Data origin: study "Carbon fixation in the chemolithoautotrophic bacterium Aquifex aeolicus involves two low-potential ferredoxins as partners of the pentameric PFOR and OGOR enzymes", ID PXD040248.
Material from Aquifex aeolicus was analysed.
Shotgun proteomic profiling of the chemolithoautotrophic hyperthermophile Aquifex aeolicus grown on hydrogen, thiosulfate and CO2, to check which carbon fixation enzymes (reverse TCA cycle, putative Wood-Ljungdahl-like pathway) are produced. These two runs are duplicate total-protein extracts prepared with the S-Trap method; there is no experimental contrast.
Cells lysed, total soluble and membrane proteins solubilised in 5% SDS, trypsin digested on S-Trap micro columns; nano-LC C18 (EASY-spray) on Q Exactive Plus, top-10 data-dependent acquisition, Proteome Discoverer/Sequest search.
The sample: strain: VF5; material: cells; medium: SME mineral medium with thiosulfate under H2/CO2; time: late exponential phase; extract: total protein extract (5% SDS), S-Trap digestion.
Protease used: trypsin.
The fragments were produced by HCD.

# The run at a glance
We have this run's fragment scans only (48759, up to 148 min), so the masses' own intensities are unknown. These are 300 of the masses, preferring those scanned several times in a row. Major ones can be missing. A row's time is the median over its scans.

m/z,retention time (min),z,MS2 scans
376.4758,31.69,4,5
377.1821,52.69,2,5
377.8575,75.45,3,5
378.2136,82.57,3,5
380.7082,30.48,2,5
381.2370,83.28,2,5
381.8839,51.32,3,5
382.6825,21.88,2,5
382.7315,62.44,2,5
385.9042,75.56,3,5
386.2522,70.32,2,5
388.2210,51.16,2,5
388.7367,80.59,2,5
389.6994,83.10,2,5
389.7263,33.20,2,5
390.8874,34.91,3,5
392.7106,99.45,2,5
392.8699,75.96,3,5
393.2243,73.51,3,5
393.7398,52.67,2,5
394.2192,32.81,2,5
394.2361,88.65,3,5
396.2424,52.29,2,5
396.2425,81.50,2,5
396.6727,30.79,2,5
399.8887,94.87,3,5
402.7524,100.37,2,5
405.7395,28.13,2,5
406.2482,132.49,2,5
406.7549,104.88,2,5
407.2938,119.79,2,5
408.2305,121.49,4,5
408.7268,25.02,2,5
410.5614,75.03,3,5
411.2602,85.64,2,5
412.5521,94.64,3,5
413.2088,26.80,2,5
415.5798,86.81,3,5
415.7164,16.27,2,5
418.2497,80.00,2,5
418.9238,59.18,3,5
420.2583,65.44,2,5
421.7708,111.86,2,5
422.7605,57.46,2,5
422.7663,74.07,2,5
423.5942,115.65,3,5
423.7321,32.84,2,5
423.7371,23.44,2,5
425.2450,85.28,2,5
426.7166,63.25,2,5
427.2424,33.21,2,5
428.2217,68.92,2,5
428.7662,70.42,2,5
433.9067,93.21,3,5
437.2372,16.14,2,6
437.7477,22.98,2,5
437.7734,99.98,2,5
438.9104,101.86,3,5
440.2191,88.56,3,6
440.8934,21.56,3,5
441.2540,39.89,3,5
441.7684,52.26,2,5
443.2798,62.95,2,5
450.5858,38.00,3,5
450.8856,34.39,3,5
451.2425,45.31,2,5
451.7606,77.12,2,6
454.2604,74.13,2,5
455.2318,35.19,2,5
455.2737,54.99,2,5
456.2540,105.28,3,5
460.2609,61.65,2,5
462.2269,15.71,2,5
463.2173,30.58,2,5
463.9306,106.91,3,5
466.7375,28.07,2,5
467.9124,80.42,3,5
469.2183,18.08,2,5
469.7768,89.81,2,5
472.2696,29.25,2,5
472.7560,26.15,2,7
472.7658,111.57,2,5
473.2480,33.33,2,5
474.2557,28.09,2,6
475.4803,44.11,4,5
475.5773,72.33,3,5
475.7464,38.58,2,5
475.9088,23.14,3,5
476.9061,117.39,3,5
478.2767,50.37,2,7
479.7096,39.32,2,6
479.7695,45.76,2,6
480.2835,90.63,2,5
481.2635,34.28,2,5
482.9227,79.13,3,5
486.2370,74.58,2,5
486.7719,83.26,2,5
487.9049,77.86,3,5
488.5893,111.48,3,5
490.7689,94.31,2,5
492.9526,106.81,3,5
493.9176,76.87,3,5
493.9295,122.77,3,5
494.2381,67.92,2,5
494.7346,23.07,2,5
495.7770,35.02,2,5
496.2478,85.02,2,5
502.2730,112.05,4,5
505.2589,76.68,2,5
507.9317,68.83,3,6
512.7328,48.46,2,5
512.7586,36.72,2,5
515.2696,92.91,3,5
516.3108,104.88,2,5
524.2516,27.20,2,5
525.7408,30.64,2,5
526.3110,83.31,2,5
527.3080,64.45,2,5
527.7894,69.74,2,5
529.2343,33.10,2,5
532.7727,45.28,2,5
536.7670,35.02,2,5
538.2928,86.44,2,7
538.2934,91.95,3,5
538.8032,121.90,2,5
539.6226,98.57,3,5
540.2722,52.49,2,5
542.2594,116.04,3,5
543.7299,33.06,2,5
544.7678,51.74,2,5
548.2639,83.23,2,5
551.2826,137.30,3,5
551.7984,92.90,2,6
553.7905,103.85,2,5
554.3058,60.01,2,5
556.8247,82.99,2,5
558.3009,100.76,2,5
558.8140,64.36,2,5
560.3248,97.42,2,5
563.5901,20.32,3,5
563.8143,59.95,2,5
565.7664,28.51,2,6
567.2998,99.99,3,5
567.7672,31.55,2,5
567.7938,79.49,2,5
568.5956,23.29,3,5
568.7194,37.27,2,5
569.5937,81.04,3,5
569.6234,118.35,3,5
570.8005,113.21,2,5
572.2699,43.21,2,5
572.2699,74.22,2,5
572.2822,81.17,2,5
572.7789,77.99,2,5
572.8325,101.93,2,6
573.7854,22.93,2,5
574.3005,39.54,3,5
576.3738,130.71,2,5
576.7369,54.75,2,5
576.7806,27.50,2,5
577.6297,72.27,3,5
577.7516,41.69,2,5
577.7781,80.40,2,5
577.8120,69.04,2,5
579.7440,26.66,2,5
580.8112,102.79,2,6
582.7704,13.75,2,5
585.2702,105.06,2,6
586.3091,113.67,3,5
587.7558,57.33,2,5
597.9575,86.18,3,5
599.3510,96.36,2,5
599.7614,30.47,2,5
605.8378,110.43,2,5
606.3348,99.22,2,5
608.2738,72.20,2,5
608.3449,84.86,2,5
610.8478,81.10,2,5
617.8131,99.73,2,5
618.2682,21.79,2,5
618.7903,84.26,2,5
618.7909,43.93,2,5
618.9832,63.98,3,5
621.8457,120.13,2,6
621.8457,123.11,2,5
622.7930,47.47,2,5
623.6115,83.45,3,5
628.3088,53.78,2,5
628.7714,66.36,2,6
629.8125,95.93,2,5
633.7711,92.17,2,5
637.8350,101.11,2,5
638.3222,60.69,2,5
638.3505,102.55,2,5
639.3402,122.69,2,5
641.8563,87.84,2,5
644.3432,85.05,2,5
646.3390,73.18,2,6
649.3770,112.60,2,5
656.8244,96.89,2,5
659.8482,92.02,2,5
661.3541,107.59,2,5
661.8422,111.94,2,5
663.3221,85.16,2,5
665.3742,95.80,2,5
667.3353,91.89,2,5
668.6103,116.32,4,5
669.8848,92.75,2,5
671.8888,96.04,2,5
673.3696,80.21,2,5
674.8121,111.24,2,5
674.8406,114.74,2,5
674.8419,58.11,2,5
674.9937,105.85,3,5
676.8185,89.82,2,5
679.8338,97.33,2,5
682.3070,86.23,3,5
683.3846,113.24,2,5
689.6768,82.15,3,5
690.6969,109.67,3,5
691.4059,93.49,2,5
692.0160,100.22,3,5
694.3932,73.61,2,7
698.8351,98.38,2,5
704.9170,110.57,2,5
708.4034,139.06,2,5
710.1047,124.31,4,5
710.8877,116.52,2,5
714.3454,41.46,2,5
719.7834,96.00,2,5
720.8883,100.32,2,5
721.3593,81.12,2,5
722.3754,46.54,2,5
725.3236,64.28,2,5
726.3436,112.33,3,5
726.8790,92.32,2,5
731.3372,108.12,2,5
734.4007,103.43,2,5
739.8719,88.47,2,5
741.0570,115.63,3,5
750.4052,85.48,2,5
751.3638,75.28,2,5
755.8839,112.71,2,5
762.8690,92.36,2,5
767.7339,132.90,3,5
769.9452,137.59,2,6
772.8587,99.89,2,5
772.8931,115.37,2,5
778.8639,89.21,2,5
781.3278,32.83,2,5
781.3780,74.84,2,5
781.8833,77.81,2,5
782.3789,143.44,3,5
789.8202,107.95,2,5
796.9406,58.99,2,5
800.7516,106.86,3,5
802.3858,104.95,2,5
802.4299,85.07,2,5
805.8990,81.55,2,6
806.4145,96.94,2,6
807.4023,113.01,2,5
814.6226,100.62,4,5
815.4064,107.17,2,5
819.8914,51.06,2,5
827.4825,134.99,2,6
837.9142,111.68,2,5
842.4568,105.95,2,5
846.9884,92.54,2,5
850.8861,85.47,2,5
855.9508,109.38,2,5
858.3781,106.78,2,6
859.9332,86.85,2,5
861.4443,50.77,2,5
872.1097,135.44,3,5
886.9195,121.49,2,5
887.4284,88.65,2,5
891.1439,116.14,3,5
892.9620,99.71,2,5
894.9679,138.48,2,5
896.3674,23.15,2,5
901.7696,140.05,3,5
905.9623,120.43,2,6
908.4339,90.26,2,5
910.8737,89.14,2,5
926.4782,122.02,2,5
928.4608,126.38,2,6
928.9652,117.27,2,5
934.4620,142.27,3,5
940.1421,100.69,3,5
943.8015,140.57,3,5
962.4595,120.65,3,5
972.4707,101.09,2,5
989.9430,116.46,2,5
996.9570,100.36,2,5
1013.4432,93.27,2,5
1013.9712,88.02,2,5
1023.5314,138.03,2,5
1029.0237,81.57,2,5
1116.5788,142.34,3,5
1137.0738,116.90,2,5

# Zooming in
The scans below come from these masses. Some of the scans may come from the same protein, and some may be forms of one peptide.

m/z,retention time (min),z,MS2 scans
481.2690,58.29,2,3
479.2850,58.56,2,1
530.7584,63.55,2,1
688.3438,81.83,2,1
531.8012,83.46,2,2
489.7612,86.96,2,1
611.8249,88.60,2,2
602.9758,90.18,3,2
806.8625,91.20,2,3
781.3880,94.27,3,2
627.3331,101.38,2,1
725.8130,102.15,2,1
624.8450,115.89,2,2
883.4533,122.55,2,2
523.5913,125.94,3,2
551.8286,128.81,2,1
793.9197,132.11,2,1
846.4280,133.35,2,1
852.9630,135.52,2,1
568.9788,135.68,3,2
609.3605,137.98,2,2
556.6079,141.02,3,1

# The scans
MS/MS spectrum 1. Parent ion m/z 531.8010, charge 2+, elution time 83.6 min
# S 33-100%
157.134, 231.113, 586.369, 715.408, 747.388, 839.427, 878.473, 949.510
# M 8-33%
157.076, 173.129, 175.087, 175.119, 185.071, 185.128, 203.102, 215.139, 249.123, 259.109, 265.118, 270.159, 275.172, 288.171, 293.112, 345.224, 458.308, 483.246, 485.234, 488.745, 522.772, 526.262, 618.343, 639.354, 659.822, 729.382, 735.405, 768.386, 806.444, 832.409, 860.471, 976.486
Matched peaks: y_1+ 175.119 | y_3+ 345.224 | y_4+ 458.308 | y_5+ 586.369 | y_6+ 715.408 | y_7+ 878.473 | y_8+ 949.510 | b_2+ 185.128 | y_7-H2O+ 860.471 | a_2+ 157.134 | internal-YE-CO 265.118 | internal-YE 293.112
Rank 1: IAYEQLGIR (99%)
Apparently also in the isolation window: EFGGEVHAEISYTR, charge 3, m/z 532.26; its peaks: y_4+ 526.262 | y_6+ 768.386 | y_7+ 839.427 | y_8+ 976.486

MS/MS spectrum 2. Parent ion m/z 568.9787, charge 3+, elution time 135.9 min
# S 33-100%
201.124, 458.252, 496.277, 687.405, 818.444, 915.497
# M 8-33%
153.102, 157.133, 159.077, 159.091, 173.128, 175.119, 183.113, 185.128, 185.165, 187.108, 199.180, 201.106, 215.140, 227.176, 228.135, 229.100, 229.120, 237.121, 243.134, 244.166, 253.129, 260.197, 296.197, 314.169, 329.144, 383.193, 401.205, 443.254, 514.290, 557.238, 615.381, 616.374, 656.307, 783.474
Matched peaks: y_2+ 260.197 | y_6+ 687.405 | y_7+ 818.444 | y_8+ 915.497 | y_8++ 458.252 | b_2+ 201.124 | b_2-H2O+ 183.113 | b_3-H2O+ 296.197 | a_2+ 173.128 | internal-LI-CO 199.180 | internal-PM-CO 201.106 | internal-IE-CO 215.140 | internal-LI 227.176 | internal-PM 229.100 | internal-EV 229.120 | internal-IE 243.134 | internal-IEA 314.169 | internal-AQE 329.144 | internal-PMAQE 557.238 | internal-PMAQEV 656.307
Rank 1: ISLIEAYPMAQEVLK (90%)

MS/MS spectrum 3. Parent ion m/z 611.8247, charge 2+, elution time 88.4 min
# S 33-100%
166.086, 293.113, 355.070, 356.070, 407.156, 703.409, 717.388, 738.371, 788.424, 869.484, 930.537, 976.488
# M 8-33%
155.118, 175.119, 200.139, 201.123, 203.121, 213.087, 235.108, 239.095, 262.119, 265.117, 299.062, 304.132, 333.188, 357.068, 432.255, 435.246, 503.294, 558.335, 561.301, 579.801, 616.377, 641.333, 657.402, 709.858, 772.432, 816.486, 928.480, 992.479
Matched peaks: y_1+ 175.119 | y_4+ 432.255 | y_5+ 503.294 | y_6+ 616.377 | y_7+ 703.409 | y_8+ 816.486 | y_9+ 930.537 | b_2+ 293.113 | b_3+ 407.156 | a_2+ 265.117
Rank 1: YENISIAGSLR (99%)
Apparently also in the isolation window: VM(ox)GMAGVLDSAR, charge 2, m/z 611.80; its peaks: b_3+ 304.132 | y_3+ 333.188 | y_5+ 561.301 | y_7+ 717.388 | y_8+ 788.424 | y_10+ 976.488

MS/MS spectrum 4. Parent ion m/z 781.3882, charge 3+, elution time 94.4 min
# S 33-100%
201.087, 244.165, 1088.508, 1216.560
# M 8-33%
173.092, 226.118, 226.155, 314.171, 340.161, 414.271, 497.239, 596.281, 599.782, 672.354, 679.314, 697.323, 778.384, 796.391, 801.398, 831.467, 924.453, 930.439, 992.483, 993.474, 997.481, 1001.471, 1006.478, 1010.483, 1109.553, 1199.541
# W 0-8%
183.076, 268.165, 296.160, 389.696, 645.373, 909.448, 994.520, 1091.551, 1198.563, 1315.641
Matched peaks: no assignments
Rank 1: not identified

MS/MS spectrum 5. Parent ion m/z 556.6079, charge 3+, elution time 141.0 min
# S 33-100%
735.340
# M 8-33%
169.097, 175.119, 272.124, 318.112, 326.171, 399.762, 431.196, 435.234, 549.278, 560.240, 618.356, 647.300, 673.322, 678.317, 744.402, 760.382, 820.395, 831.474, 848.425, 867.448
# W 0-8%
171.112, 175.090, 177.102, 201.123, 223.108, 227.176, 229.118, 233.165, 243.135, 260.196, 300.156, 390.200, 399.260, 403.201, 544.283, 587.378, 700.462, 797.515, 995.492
Matched peaks: y_1+ 175.119 | y_3+ 435.234 | y_4+ 549.278 | y_5+ 678.317 | y_6+ 735.340 | y_7+ 848.425 | y_8+ 995.492 | b_3+ 318.112 | b_4+ 431.196 | b_5+ 544.283 | b_6+ 673.322 | b_7+ 820.395 | y_13-NH3++ 760.382 | a_2+ 175.090 | a_4+ 403.201 | internal-LG 171.112 | internal-DI-CO 201.123 | internal-IL 227.176 | internal-DI 229.118 | internal-LE 243.135 | internal-ADI 300.156 | internal-LEF 390.200
Rank 1: MADILEFLGENPYR (99%)

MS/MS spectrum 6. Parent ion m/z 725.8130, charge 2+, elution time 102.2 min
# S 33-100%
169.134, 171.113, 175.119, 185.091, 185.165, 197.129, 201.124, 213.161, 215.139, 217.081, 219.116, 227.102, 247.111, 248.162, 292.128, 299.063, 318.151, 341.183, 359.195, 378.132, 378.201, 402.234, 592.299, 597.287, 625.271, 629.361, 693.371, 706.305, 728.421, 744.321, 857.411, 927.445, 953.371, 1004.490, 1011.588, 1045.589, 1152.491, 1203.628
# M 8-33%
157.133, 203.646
Matched peaks: no assignments
Rank 1: no confident match

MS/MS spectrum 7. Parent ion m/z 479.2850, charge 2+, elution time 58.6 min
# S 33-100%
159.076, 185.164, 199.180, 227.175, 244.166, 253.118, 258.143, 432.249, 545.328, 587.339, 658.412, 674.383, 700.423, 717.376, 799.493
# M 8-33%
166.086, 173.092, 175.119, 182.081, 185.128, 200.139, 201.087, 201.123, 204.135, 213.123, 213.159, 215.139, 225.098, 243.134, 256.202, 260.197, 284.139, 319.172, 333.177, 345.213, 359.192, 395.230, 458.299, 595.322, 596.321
Matched peaks: y_2+ 244.166 | y_3+ 345.213 | y_4+ 458.299 | y_5+ 587.339 | y_6+ 700.423 | y_7+ 799.493 | b_2+ 159.076 | b_3+ 258.143
Rank 1: SAVIEITPK (99%)

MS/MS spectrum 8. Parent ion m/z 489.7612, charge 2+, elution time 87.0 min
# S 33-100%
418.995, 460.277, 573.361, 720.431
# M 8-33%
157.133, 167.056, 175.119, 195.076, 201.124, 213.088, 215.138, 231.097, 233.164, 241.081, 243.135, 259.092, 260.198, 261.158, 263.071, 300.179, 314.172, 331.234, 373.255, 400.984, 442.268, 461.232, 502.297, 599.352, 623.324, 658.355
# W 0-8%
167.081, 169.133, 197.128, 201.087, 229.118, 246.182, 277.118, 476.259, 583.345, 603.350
Matched peaks: y_2+ 260.198 | y_3+ 331.234 | y_4+ 460.277 | y_5+ 573.361 | y_6+ 720.431 | b_2+ 259.092 | y_4-H2O+ 442.268 | b_2-H2O+ 241.081 | a_2+ 231.097 | internal-IEA 314.172
Rank 1: EEFIEALK (99%)

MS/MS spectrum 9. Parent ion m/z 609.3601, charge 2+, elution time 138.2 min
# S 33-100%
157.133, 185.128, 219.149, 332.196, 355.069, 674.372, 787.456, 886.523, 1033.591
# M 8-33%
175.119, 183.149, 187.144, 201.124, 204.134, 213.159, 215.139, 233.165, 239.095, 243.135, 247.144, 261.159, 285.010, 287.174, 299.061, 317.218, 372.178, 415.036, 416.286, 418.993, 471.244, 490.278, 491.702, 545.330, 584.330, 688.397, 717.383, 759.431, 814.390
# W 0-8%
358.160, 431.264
Matched peaks: y_2+ 204.134 | y_3+ 317.218 | y_4+ 416.286 | y_5+ 545.330 | y_6+ 674.372 | y_7+ 787.456 | y_8+ 886.523 | y_9+ 1033.591 | b_2+ 185.128 | b_3+ 332.196 | b_4+ 431.264 | a_2+ 157.133 | internal-VL 213.159 | internal-LE-CO 215.139 | internal-FV-CO 219.149 | internal-LF-CO 233.165 | internal-LE 243.135 | internal-FV 247.144 | internal-LF 261.159 | internal-EEV 358.160 | internal-LEE 372.178 | internal-VLEE 471.244
Rank 1: ALFVLEEVLGK (99%)

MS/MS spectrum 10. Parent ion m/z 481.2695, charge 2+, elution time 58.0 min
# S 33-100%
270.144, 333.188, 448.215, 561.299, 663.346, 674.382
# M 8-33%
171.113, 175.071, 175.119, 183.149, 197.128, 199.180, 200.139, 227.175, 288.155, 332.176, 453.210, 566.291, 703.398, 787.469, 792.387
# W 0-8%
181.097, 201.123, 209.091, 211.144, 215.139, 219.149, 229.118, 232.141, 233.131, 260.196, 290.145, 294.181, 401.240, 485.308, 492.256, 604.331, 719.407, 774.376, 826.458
Matched peaks: y_1+ 175.119 | y_2+ 232.141 | y_3+ 333.188 | y_4+ 448.215 | y_5+ 561.299 | y_6+ 674.382 | y_7+ 787.469 | b_2+ 175.071 | b_3+ 288.155 | b_4+ 401.240 | b_3-H2O+ 270.144 | internal-II-CO 199.180 | internal-SI 201.123 | internal-II 227.175 | internal-LD 229.118
Rank 1: SSIILDTGR (99%)

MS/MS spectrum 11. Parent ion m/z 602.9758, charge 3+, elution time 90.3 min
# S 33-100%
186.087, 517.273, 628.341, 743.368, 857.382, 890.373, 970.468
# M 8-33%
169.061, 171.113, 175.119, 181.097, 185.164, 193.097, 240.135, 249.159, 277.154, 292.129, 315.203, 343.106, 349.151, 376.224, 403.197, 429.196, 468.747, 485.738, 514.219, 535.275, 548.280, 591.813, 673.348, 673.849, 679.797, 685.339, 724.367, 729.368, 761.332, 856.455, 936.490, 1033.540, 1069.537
Matched peaks: y_1+ 175.119 | y_5+ 548.280 | y_6+ 685.339 | y_8+ 857.382 | y_8++ 429.196 | y_9+ 970.468 | y_9++ 485.738 | y_10+ 1069.537 | y_10++ 535.275 | y_11++ 591.813 | y_12++ 673.348 | b_2+ 171.113 | internal-GYQ 349.151 | internal-YIV 376.224 | y_12++ iso1 673.849
Rank 1: LGYQYIVIGDHSQSAR (99%)

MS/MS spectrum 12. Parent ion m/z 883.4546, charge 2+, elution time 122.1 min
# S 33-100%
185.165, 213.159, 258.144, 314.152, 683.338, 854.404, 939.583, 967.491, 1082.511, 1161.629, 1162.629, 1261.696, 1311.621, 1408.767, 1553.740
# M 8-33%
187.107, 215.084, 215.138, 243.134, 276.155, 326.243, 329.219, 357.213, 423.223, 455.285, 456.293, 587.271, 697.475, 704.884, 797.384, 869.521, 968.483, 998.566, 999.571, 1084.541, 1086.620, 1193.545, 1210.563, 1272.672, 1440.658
Matched peaks: y_2+ 276.155 | y_3+ 423.223 | y_5+ 683.338 | y_6+ 797.384 | y_7+ 854.404 | y_8+ 967.491 | y_9+ 1082.511 | y_10+ 1210.563 | y_11+ 1311.621 | y_12+ 1440.658 | y_13+ 1553.740 | b_2+ 213.159 | b_3+ 326.243 | b_4+ 455.285 | y_2-H2O+ 258.144 | y_10-NH3+ 1193.545 | a_2+ 185.165 | internal-LE-CO 215.138 | internal-LE 243.134
Rank 1: VILETQDIGNPYFEK (99%)
Apparently also in the isolation window: SVAVFVYEGDLKPLAR, charge 2, m/z 882.49; its peaks: b_2+ 187.107 | b_4+ 357.213 | y_4+ 456.293 | y_6+ 697.475 | y_8+ 869.521 | y_9+ 998.566 | y_10+ 1161.629

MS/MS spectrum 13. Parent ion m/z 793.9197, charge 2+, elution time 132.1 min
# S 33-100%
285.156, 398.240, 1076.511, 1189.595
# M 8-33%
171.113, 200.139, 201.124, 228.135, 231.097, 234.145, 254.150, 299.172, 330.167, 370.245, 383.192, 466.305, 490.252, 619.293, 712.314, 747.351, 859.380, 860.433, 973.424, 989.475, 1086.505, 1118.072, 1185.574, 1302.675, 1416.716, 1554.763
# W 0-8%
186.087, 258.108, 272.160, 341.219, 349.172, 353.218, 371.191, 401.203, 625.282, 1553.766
Matched peaks: y_4+ 490.252 | y_5+ 619.293 | y_6+ 747.351 | y_7+ 860.433 | y_8+ 989.475 | y_9+ 1076.511 | y_10+ 1189.595 | y_11+ 1302.675 | y_12+ 1416.716 | b_2+ 171.113 | b_3+ 285.156 | b_4+ 398.240 | a_4+ 370.245 | internal-AN 186.087 | internal-NL-CO 200.139 | internal-IS 201.124 | internal-NL 228.135 | internal-QE 258.108 | internal-ANL 299.172 | internal-ISE 330.167 | internal-NLI 341.219 | internal-ELQ 371.191
Rank 1: VANLISELQEDVEK (99%)
Apparently also in the isolation window: GLTEVINFSFEDSK, charge 2, m/z 793.39; its peaks: y_2+ 234.145 | b_3+ 272.160 | y_3+ 349.172 | b_4+ 401.203 | y_5+ 625.282 | y_6+ 712.314 | y_7+ 859.380 | y_8+ 973.424 | y_9+ 1086.505 | y_10+ 1185.574

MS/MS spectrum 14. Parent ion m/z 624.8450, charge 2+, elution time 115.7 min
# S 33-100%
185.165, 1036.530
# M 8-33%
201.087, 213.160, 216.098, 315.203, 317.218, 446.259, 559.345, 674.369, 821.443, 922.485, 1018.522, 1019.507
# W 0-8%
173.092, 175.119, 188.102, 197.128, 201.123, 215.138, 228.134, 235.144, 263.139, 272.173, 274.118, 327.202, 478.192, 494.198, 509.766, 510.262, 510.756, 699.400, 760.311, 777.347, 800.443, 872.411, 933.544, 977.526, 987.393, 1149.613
Matched peaks: y_3+ 317.218 | y_4+ 446.259 | y_5+ 559.345 | y_6+ 674.369 | y_7+ 821.443 | y_8+ 922.485 | y_9+ 1036.530 | y_10+ 1149.613 | b_2+ 213.160 | b_3+ 327.202 | y_9-H2O+ 1018.522 | y_9-NH3+ 1019.507 | y_9-H2O++ 509.766 | a_2+ 185.165 | internal-NT-CO 188.102 | internal-NT 216.098 | internal-IN 228.134 | internal-NTFD 478.192
Rank 1: VINTFDLEGLK (99%)

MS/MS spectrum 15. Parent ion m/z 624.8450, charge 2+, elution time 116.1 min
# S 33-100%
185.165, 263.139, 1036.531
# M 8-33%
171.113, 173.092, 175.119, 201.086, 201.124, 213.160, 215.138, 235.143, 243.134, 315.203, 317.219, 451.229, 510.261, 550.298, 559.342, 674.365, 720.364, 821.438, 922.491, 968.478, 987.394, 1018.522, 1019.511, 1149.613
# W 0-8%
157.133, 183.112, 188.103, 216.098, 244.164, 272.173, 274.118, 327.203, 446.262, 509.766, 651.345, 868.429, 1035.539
The same precursor as scan 14 and at about the same time. Recurring here: scan 14's y_3+, y_4+, y_5+, y_6+, y_7+, y_8+, y_9+ and y_10+.
Matched peaks: y_3+ 317.219 | y_4+ 446.262 | y_5+ 559.342 | y_6+ 674.365 | y_7+ 821.438 | y_8+ 922.491 | y_9+ 1036.531 | y_10+ 1149.613 | b_2+ 213.160 | b_3+ 327.203 | y_9-H2O+ 1018.522 | y_9-NH3+ 1019.511 | y_9-H2O++ 509.766 | y_9-NH3++ 510.261 | a_2+ 185.165 | internal-GL 171.113 | internal-NT-CO 188.103 | internal-LE-CO 215.138 | internal-NT 216.098 | internal-LE 243.134
Rank 1: VINTFDLEGLK (99%)

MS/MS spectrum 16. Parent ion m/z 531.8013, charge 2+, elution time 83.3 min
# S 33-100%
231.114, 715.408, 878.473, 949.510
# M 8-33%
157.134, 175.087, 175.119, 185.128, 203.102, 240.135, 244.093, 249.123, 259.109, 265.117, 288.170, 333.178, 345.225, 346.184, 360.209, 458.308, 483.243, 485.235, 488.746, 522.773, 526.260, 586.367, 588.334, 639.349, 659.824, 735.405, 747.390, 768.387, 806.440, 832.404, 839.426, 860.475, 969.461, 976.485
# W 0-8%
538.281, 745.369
Same precursor as scan 1 and at about the same time. Shared peaks include that scan's b_2+, y_1+, y_3+, y_4+, y_5+, y_6+, y_7+ and y_8+.
Matched peaks: y_1+ 175.119 | y_3+ 345.225 | y_4+ 458.308 | y_5+ 586.367 | y_6+ 715.408 | y_7+ 878.473 | y_8+ 949.510 | b_2+ 185.128 | a_2+ 157.134
Rank 1: IAYEQLGIR (99%)
Apparently also in the isolation window: EFGGEVHAEISYTR, charge 3, m/z 532.26; its peaks: y_4+ 526.260 | y_5+ 639.349 | y_6+ 768.387 | y_7+ 839.426 | y_8+ 976.485

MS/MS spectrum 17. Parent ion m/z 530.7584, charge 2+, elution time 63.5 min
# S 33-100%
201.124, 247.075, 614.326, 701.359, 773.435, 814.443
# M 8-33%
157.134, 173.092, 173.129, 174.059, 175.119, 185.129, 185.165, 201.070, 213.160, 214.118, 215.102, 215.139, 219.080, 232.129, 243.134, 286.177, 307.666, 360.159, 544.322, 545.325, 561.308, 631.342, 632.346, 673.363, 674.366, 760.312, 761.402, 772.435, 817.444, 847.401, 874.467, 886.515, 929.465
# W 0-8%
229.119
Matched peaks: y_1+ 175.119 | y_5+ 614.326 | y_5++ 307.666 | y_6+ 701.359 | y_7+ 814.443 | y_8+ 929.465 | b_2+ 247.075 | b_3+ 360.159 | a_2+ 219.080 | internal-LS-CO 173.129 | internal-LS 201.124 | internal-NV 214.118 | internal-DL 229.119
Rank 1: MDLSPENVR (99%)
Apparently also in the isolation window: TAIVEGLAQR, charge 2, m/z 529.30; its peaks: b_2+ 173.092 | b_3+ 286.177 | y_5+ 544.322 | y_6+ 673.363 | y_7+ 772.435

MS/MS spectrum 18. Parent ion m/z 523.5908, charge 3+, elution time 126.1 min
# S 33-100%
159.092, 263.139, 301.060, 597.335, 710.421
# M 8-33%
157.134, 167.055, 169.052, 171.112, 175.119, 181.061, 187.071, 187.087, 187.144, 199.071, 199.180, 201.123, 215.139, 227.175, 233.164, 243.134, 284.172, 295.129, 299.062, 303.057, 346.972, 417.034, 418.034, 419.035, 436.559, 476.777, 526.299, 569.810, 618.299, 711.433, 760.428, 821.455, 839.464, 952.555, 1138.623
Matched peaks: y_2+ 284.172 | y_4+ 526.299 | y_5+ 597.335 | y_6+ 710.421 | y_7+ 839.464 | y_8+ 952.555 | y_8++ 476.777 | y_10+ 1138.623 | y_10++ 569.810 | y_7-H2O+ 821.455 | Imm-W 159.092
Rank 1: EDWGEIELALEHK (99%)

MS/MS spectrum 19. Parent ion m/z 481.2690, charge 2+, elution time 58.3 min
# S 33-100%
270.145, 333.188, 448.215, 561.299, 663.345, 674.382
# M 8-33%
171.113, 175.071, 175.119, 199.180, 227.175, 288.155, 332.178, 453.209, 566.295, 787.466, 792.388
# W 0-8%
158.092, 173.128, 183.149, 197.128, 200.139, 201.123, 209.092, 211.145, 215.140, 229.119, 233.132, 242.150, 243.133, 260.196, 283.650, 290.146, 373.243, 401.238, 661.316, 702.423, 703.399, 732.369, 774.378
Same precursor as scan 10 and at about the same time. Recurring here: that scan's b_3+, b_4+, y_1+, y_3+, y_4+, y_5+, y_6+ and y_7+.
Matched peaks: y_1+ 175.119 | y_3+ 333.188 | y_4+ 448.215 | y_5+ 561.299 | y_6+ 674.382 | y_7+ 787.466 | b_2+ 175.071 | b_3+ 288.155 | b_4+ 401.238 | y_1-NH3+ 158.092 | b_3-H2O+ 270.145 | a_4+ 373.243 | internal-SI-CO 173.128 | internal-II-CO 199.180 | internal-SI 201.123 | internal-II 227.175 | internal-LD 229.119
Rank 1: SSIILDTGR (99%)

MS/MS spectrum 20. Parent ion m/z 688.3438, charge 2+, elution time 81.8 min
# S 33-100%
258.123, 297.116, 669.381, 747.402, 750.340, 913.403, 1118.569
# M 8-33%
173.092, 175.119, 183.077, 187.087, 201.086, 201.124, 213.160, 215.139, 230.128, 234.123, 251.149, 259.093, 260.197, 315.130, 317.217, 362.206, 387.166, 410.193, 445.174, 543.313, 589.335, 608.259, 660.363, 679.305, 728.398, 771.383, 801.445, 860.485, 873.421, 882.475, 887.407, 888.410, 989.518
Matched peaks: y_2+ 260.197 | y_5+ 589.335 | y_6+ 660.363 | y_7+ 747.402 | y_8+ 860.485 | y_9+ 989.518 | y_10+ 1118.569 | b_2+ 258.123 | b_3+ 387.166 | a_2+ 230.128 | internal-WEE 445.174
Rank 1: AWEEISASQNLK (99%)

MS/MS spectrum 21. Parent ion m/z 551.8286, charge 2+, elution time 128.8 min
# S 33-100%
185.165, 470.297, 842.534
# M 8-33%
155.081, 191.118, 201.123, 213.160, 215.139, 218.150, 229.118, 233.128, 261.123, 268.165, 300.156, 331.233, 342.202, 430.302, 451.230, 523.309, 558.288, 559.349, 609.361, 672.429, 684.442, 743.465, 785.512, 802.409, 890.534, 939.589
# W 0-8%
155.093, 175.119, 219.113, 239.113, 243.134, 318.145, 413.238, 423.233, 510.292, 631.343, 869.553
Matched peaks: y_2+ 218.150 | y_3+ 331.233 | y_4+ 430.302 | y_5+ 559.349 | y_6+ 672.429 | y_7+ 785.512 | y_8+ 842.534 | y_9+ 939.589 | y_9++ 470.297 | b_2+ 261.123 | b_3+ 318.145 | y_2-NH3+ 201.123 | a_2+ 233.128 | internal-PG 155.081 | internal-VL-CO 185.165 | internal-VL 213.160 | internal-LE-CO 215.139 | internal-EV 229.118 | internal-LE 243.134 | internal-PGL 268.165 | internal-LEV 342.202 | internal-GLLE 413.238 | internal-PGLLE 510.292 | internal-PGLLEV 609.361
Rank 1: YPGLLEVLAK (99%)

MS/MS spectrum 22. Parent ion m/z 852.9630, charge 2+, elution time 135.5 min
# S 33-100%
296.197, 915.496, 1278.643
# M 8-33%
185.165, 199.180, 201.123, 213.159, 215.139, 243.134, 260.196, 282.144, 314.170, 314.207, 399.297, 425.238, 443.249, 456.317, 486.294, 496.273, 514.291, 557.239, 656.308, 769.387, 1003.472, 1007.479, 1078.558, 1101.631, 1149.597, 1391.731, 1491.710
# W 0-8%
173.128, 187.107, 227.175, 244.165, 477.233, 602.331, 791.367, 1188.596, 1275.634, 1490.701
The same neutral mass as scan 2, at another charge and at about the same time. Shared peaks include that scan's b_2+, y_2+ and y_8+.
Matched peaks: y_2+ 260.196 | y_8+ 915.496 | y_9+ 1078.558 | y_10+ 1149.597 | y_11+ 1278.643 | y_12+ 1391.731 | b_2+ 201.123 | b_3+ 314.207 | b_3-H2O+ 296.197 | a_2+ 173.128 | internal-VL-CO 185.165 | internal-LI-CO 199.180 | internal-VL 213.159 | internal-IE-CO 215.139 | internal-LI 227.175 | internal-IE 243.134 | internal-IEA 314.170 | internal-SLIE 443.249 | internal-IEAY 477.233 | internal-PMAQE 557.239 | internal-PMAQEV 656.308
Rank 1: ISLIEAYPMAQEVLK (99%)

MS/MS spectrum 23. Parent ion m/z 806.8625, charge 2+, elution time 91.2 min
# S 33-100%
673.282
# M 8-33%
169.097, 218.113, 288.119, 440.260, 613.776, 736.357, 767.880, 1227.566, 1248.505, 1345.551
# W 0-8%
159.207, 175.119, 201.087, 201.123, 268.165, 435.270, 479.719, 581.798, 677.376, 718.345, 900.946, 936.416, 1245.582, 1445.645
Matched peaks: no assignments
Rank 1: no reliable match

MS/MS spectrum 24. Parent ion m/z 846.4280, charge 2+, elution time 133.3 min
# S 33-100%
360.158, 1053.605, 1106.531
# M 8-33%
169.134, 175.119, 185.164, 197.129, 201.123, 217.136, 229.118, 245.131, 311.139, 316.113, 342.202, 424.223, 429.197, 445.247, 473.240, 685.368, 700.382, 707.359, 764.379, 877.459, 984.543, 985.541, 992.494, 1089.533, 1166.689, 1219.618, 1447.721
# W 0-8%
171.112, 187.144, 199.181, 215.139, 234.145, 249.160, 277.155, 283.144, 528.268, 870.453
Matched peaks: y_2+ 234.145 | y_7+ 707.359 | y_8+ 764.379 | y_9+ 877.459 | y_10+ 992.494 | y_11+ 1106.531 | y_12+ 1219.618 | y_14+ 1447.721 | b_2+ 245.131 | b_3+ 360.158 | b_4+ 473.240 | b_6+ 700.382 | a_2+ 217.136 | a_4+ 445.247 | internal-LG 171.112 | internal-LS 201.123 | internal-DL 229.118 | internal-DLL 342.202
Rank 1: IMDLLNDLGGSTDLSK (99%)

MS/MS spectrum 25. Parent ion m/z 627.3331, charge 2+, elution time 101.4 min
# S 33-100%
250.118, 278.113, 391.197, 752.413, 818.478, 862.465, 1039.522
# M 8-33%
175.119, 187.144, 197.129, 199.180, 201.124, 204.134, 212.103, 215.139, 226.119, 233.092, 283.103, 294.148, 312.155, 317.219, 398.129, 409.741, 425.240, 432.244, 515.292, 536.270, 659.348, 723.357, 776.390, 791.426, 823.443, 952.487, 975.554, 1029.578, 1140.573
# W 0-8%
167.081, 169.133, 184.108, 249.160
Matched peaks: y_2+ 204.134 | y_3+ 317.219 | y_4+ 432.244 | y_7+ 791.426 | y_8+ 862.465 | y_9+ 975.554 | b_2+ 278.113 | b_3+ 391.197 | a_2+ 250.118 | internal-PVD 312.155 | internal-PVDI 425.240
Rank 1: NYIAYPVDIGK isolated at M+1 (99%)

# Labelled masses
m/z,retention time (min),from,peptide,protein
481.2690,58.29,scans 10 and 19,SSIILDTGR,dpbF
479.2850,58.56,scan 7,SAVIEITPK,OmpA-like domain-containing protein (O66568)
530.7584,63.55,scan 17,MDLSPENVR,dpbF
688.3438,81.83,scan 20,AWEEISASQNLK,VWFA domain-containing protein (O66676)
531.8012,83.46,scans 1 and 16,IAYEQLGIR,dpbF
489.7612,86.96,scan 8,EEFIEALK,dpbF
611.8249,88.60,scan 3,YENISIAGSLR,dpbF
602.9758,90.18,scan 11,LGYQYIVIGDHSQSAR,dpbF
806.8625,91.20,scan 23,unknown,-
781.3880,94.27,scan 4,unknown,-
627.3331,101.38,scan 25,NYIAYPVDIGK isolated at M+1,OmpA-like domain-containing protein (O66568)
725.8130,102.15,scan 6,unknown,-
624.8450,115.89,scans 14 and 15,VINTFDLEGLK,dpbF
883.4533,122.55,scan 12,VILETQDIGNPYFEK,OmpA-like domain-containing protein (O66568)
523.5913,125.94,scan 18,EDWGEIELALEHK,dpbF
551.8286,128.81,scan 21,YPGLLEVLAK,dpbF
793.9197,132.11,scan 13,VANLISELQEDVEK,dpbF
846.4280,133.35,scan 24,IMDLLNDLGGSTDLSK,VWFA domain-containing protein (O66676)
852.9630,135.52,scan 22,ISLIEAYPMAQEVLK,dpbF
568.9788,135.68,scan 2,ISLIEAYPMAQEVLK,dpbF
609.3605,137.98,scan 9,ALFVLEEVLGK,OmpA-like domain-containing protein (O66568)
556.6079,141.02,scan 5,MADILEFLGENPYR,dpbF

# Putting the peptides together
- Scans 1, 2, 3, 5, 8, 10, 11, 13, 14, 15, 16, 17, 18, 19, 21 and 22: 12 peptides of DNA-directed DNA polymerase (dpbF, O67416). These scans cover residues 15-28, 35-48, 108-116, 119-126, 158-172, 181-191, 221-230, 235-243, 320-332, 369-384, 509-517 and 558-568 of its 581 residues.
- Scans 7, 9, 12 and 25: 4 peptides of OmpA-like domain-containing protein (aq_182, O66568). These scans cover residues 70-78, 111-121, 139-153 and 226-236 of its 248 residues.
- Scans 20 and 24: 2 peptides of VWFA domain-containing protein (aq_345, O66676). These scans cover residues 335-346 and 510-525 of its 625 residues.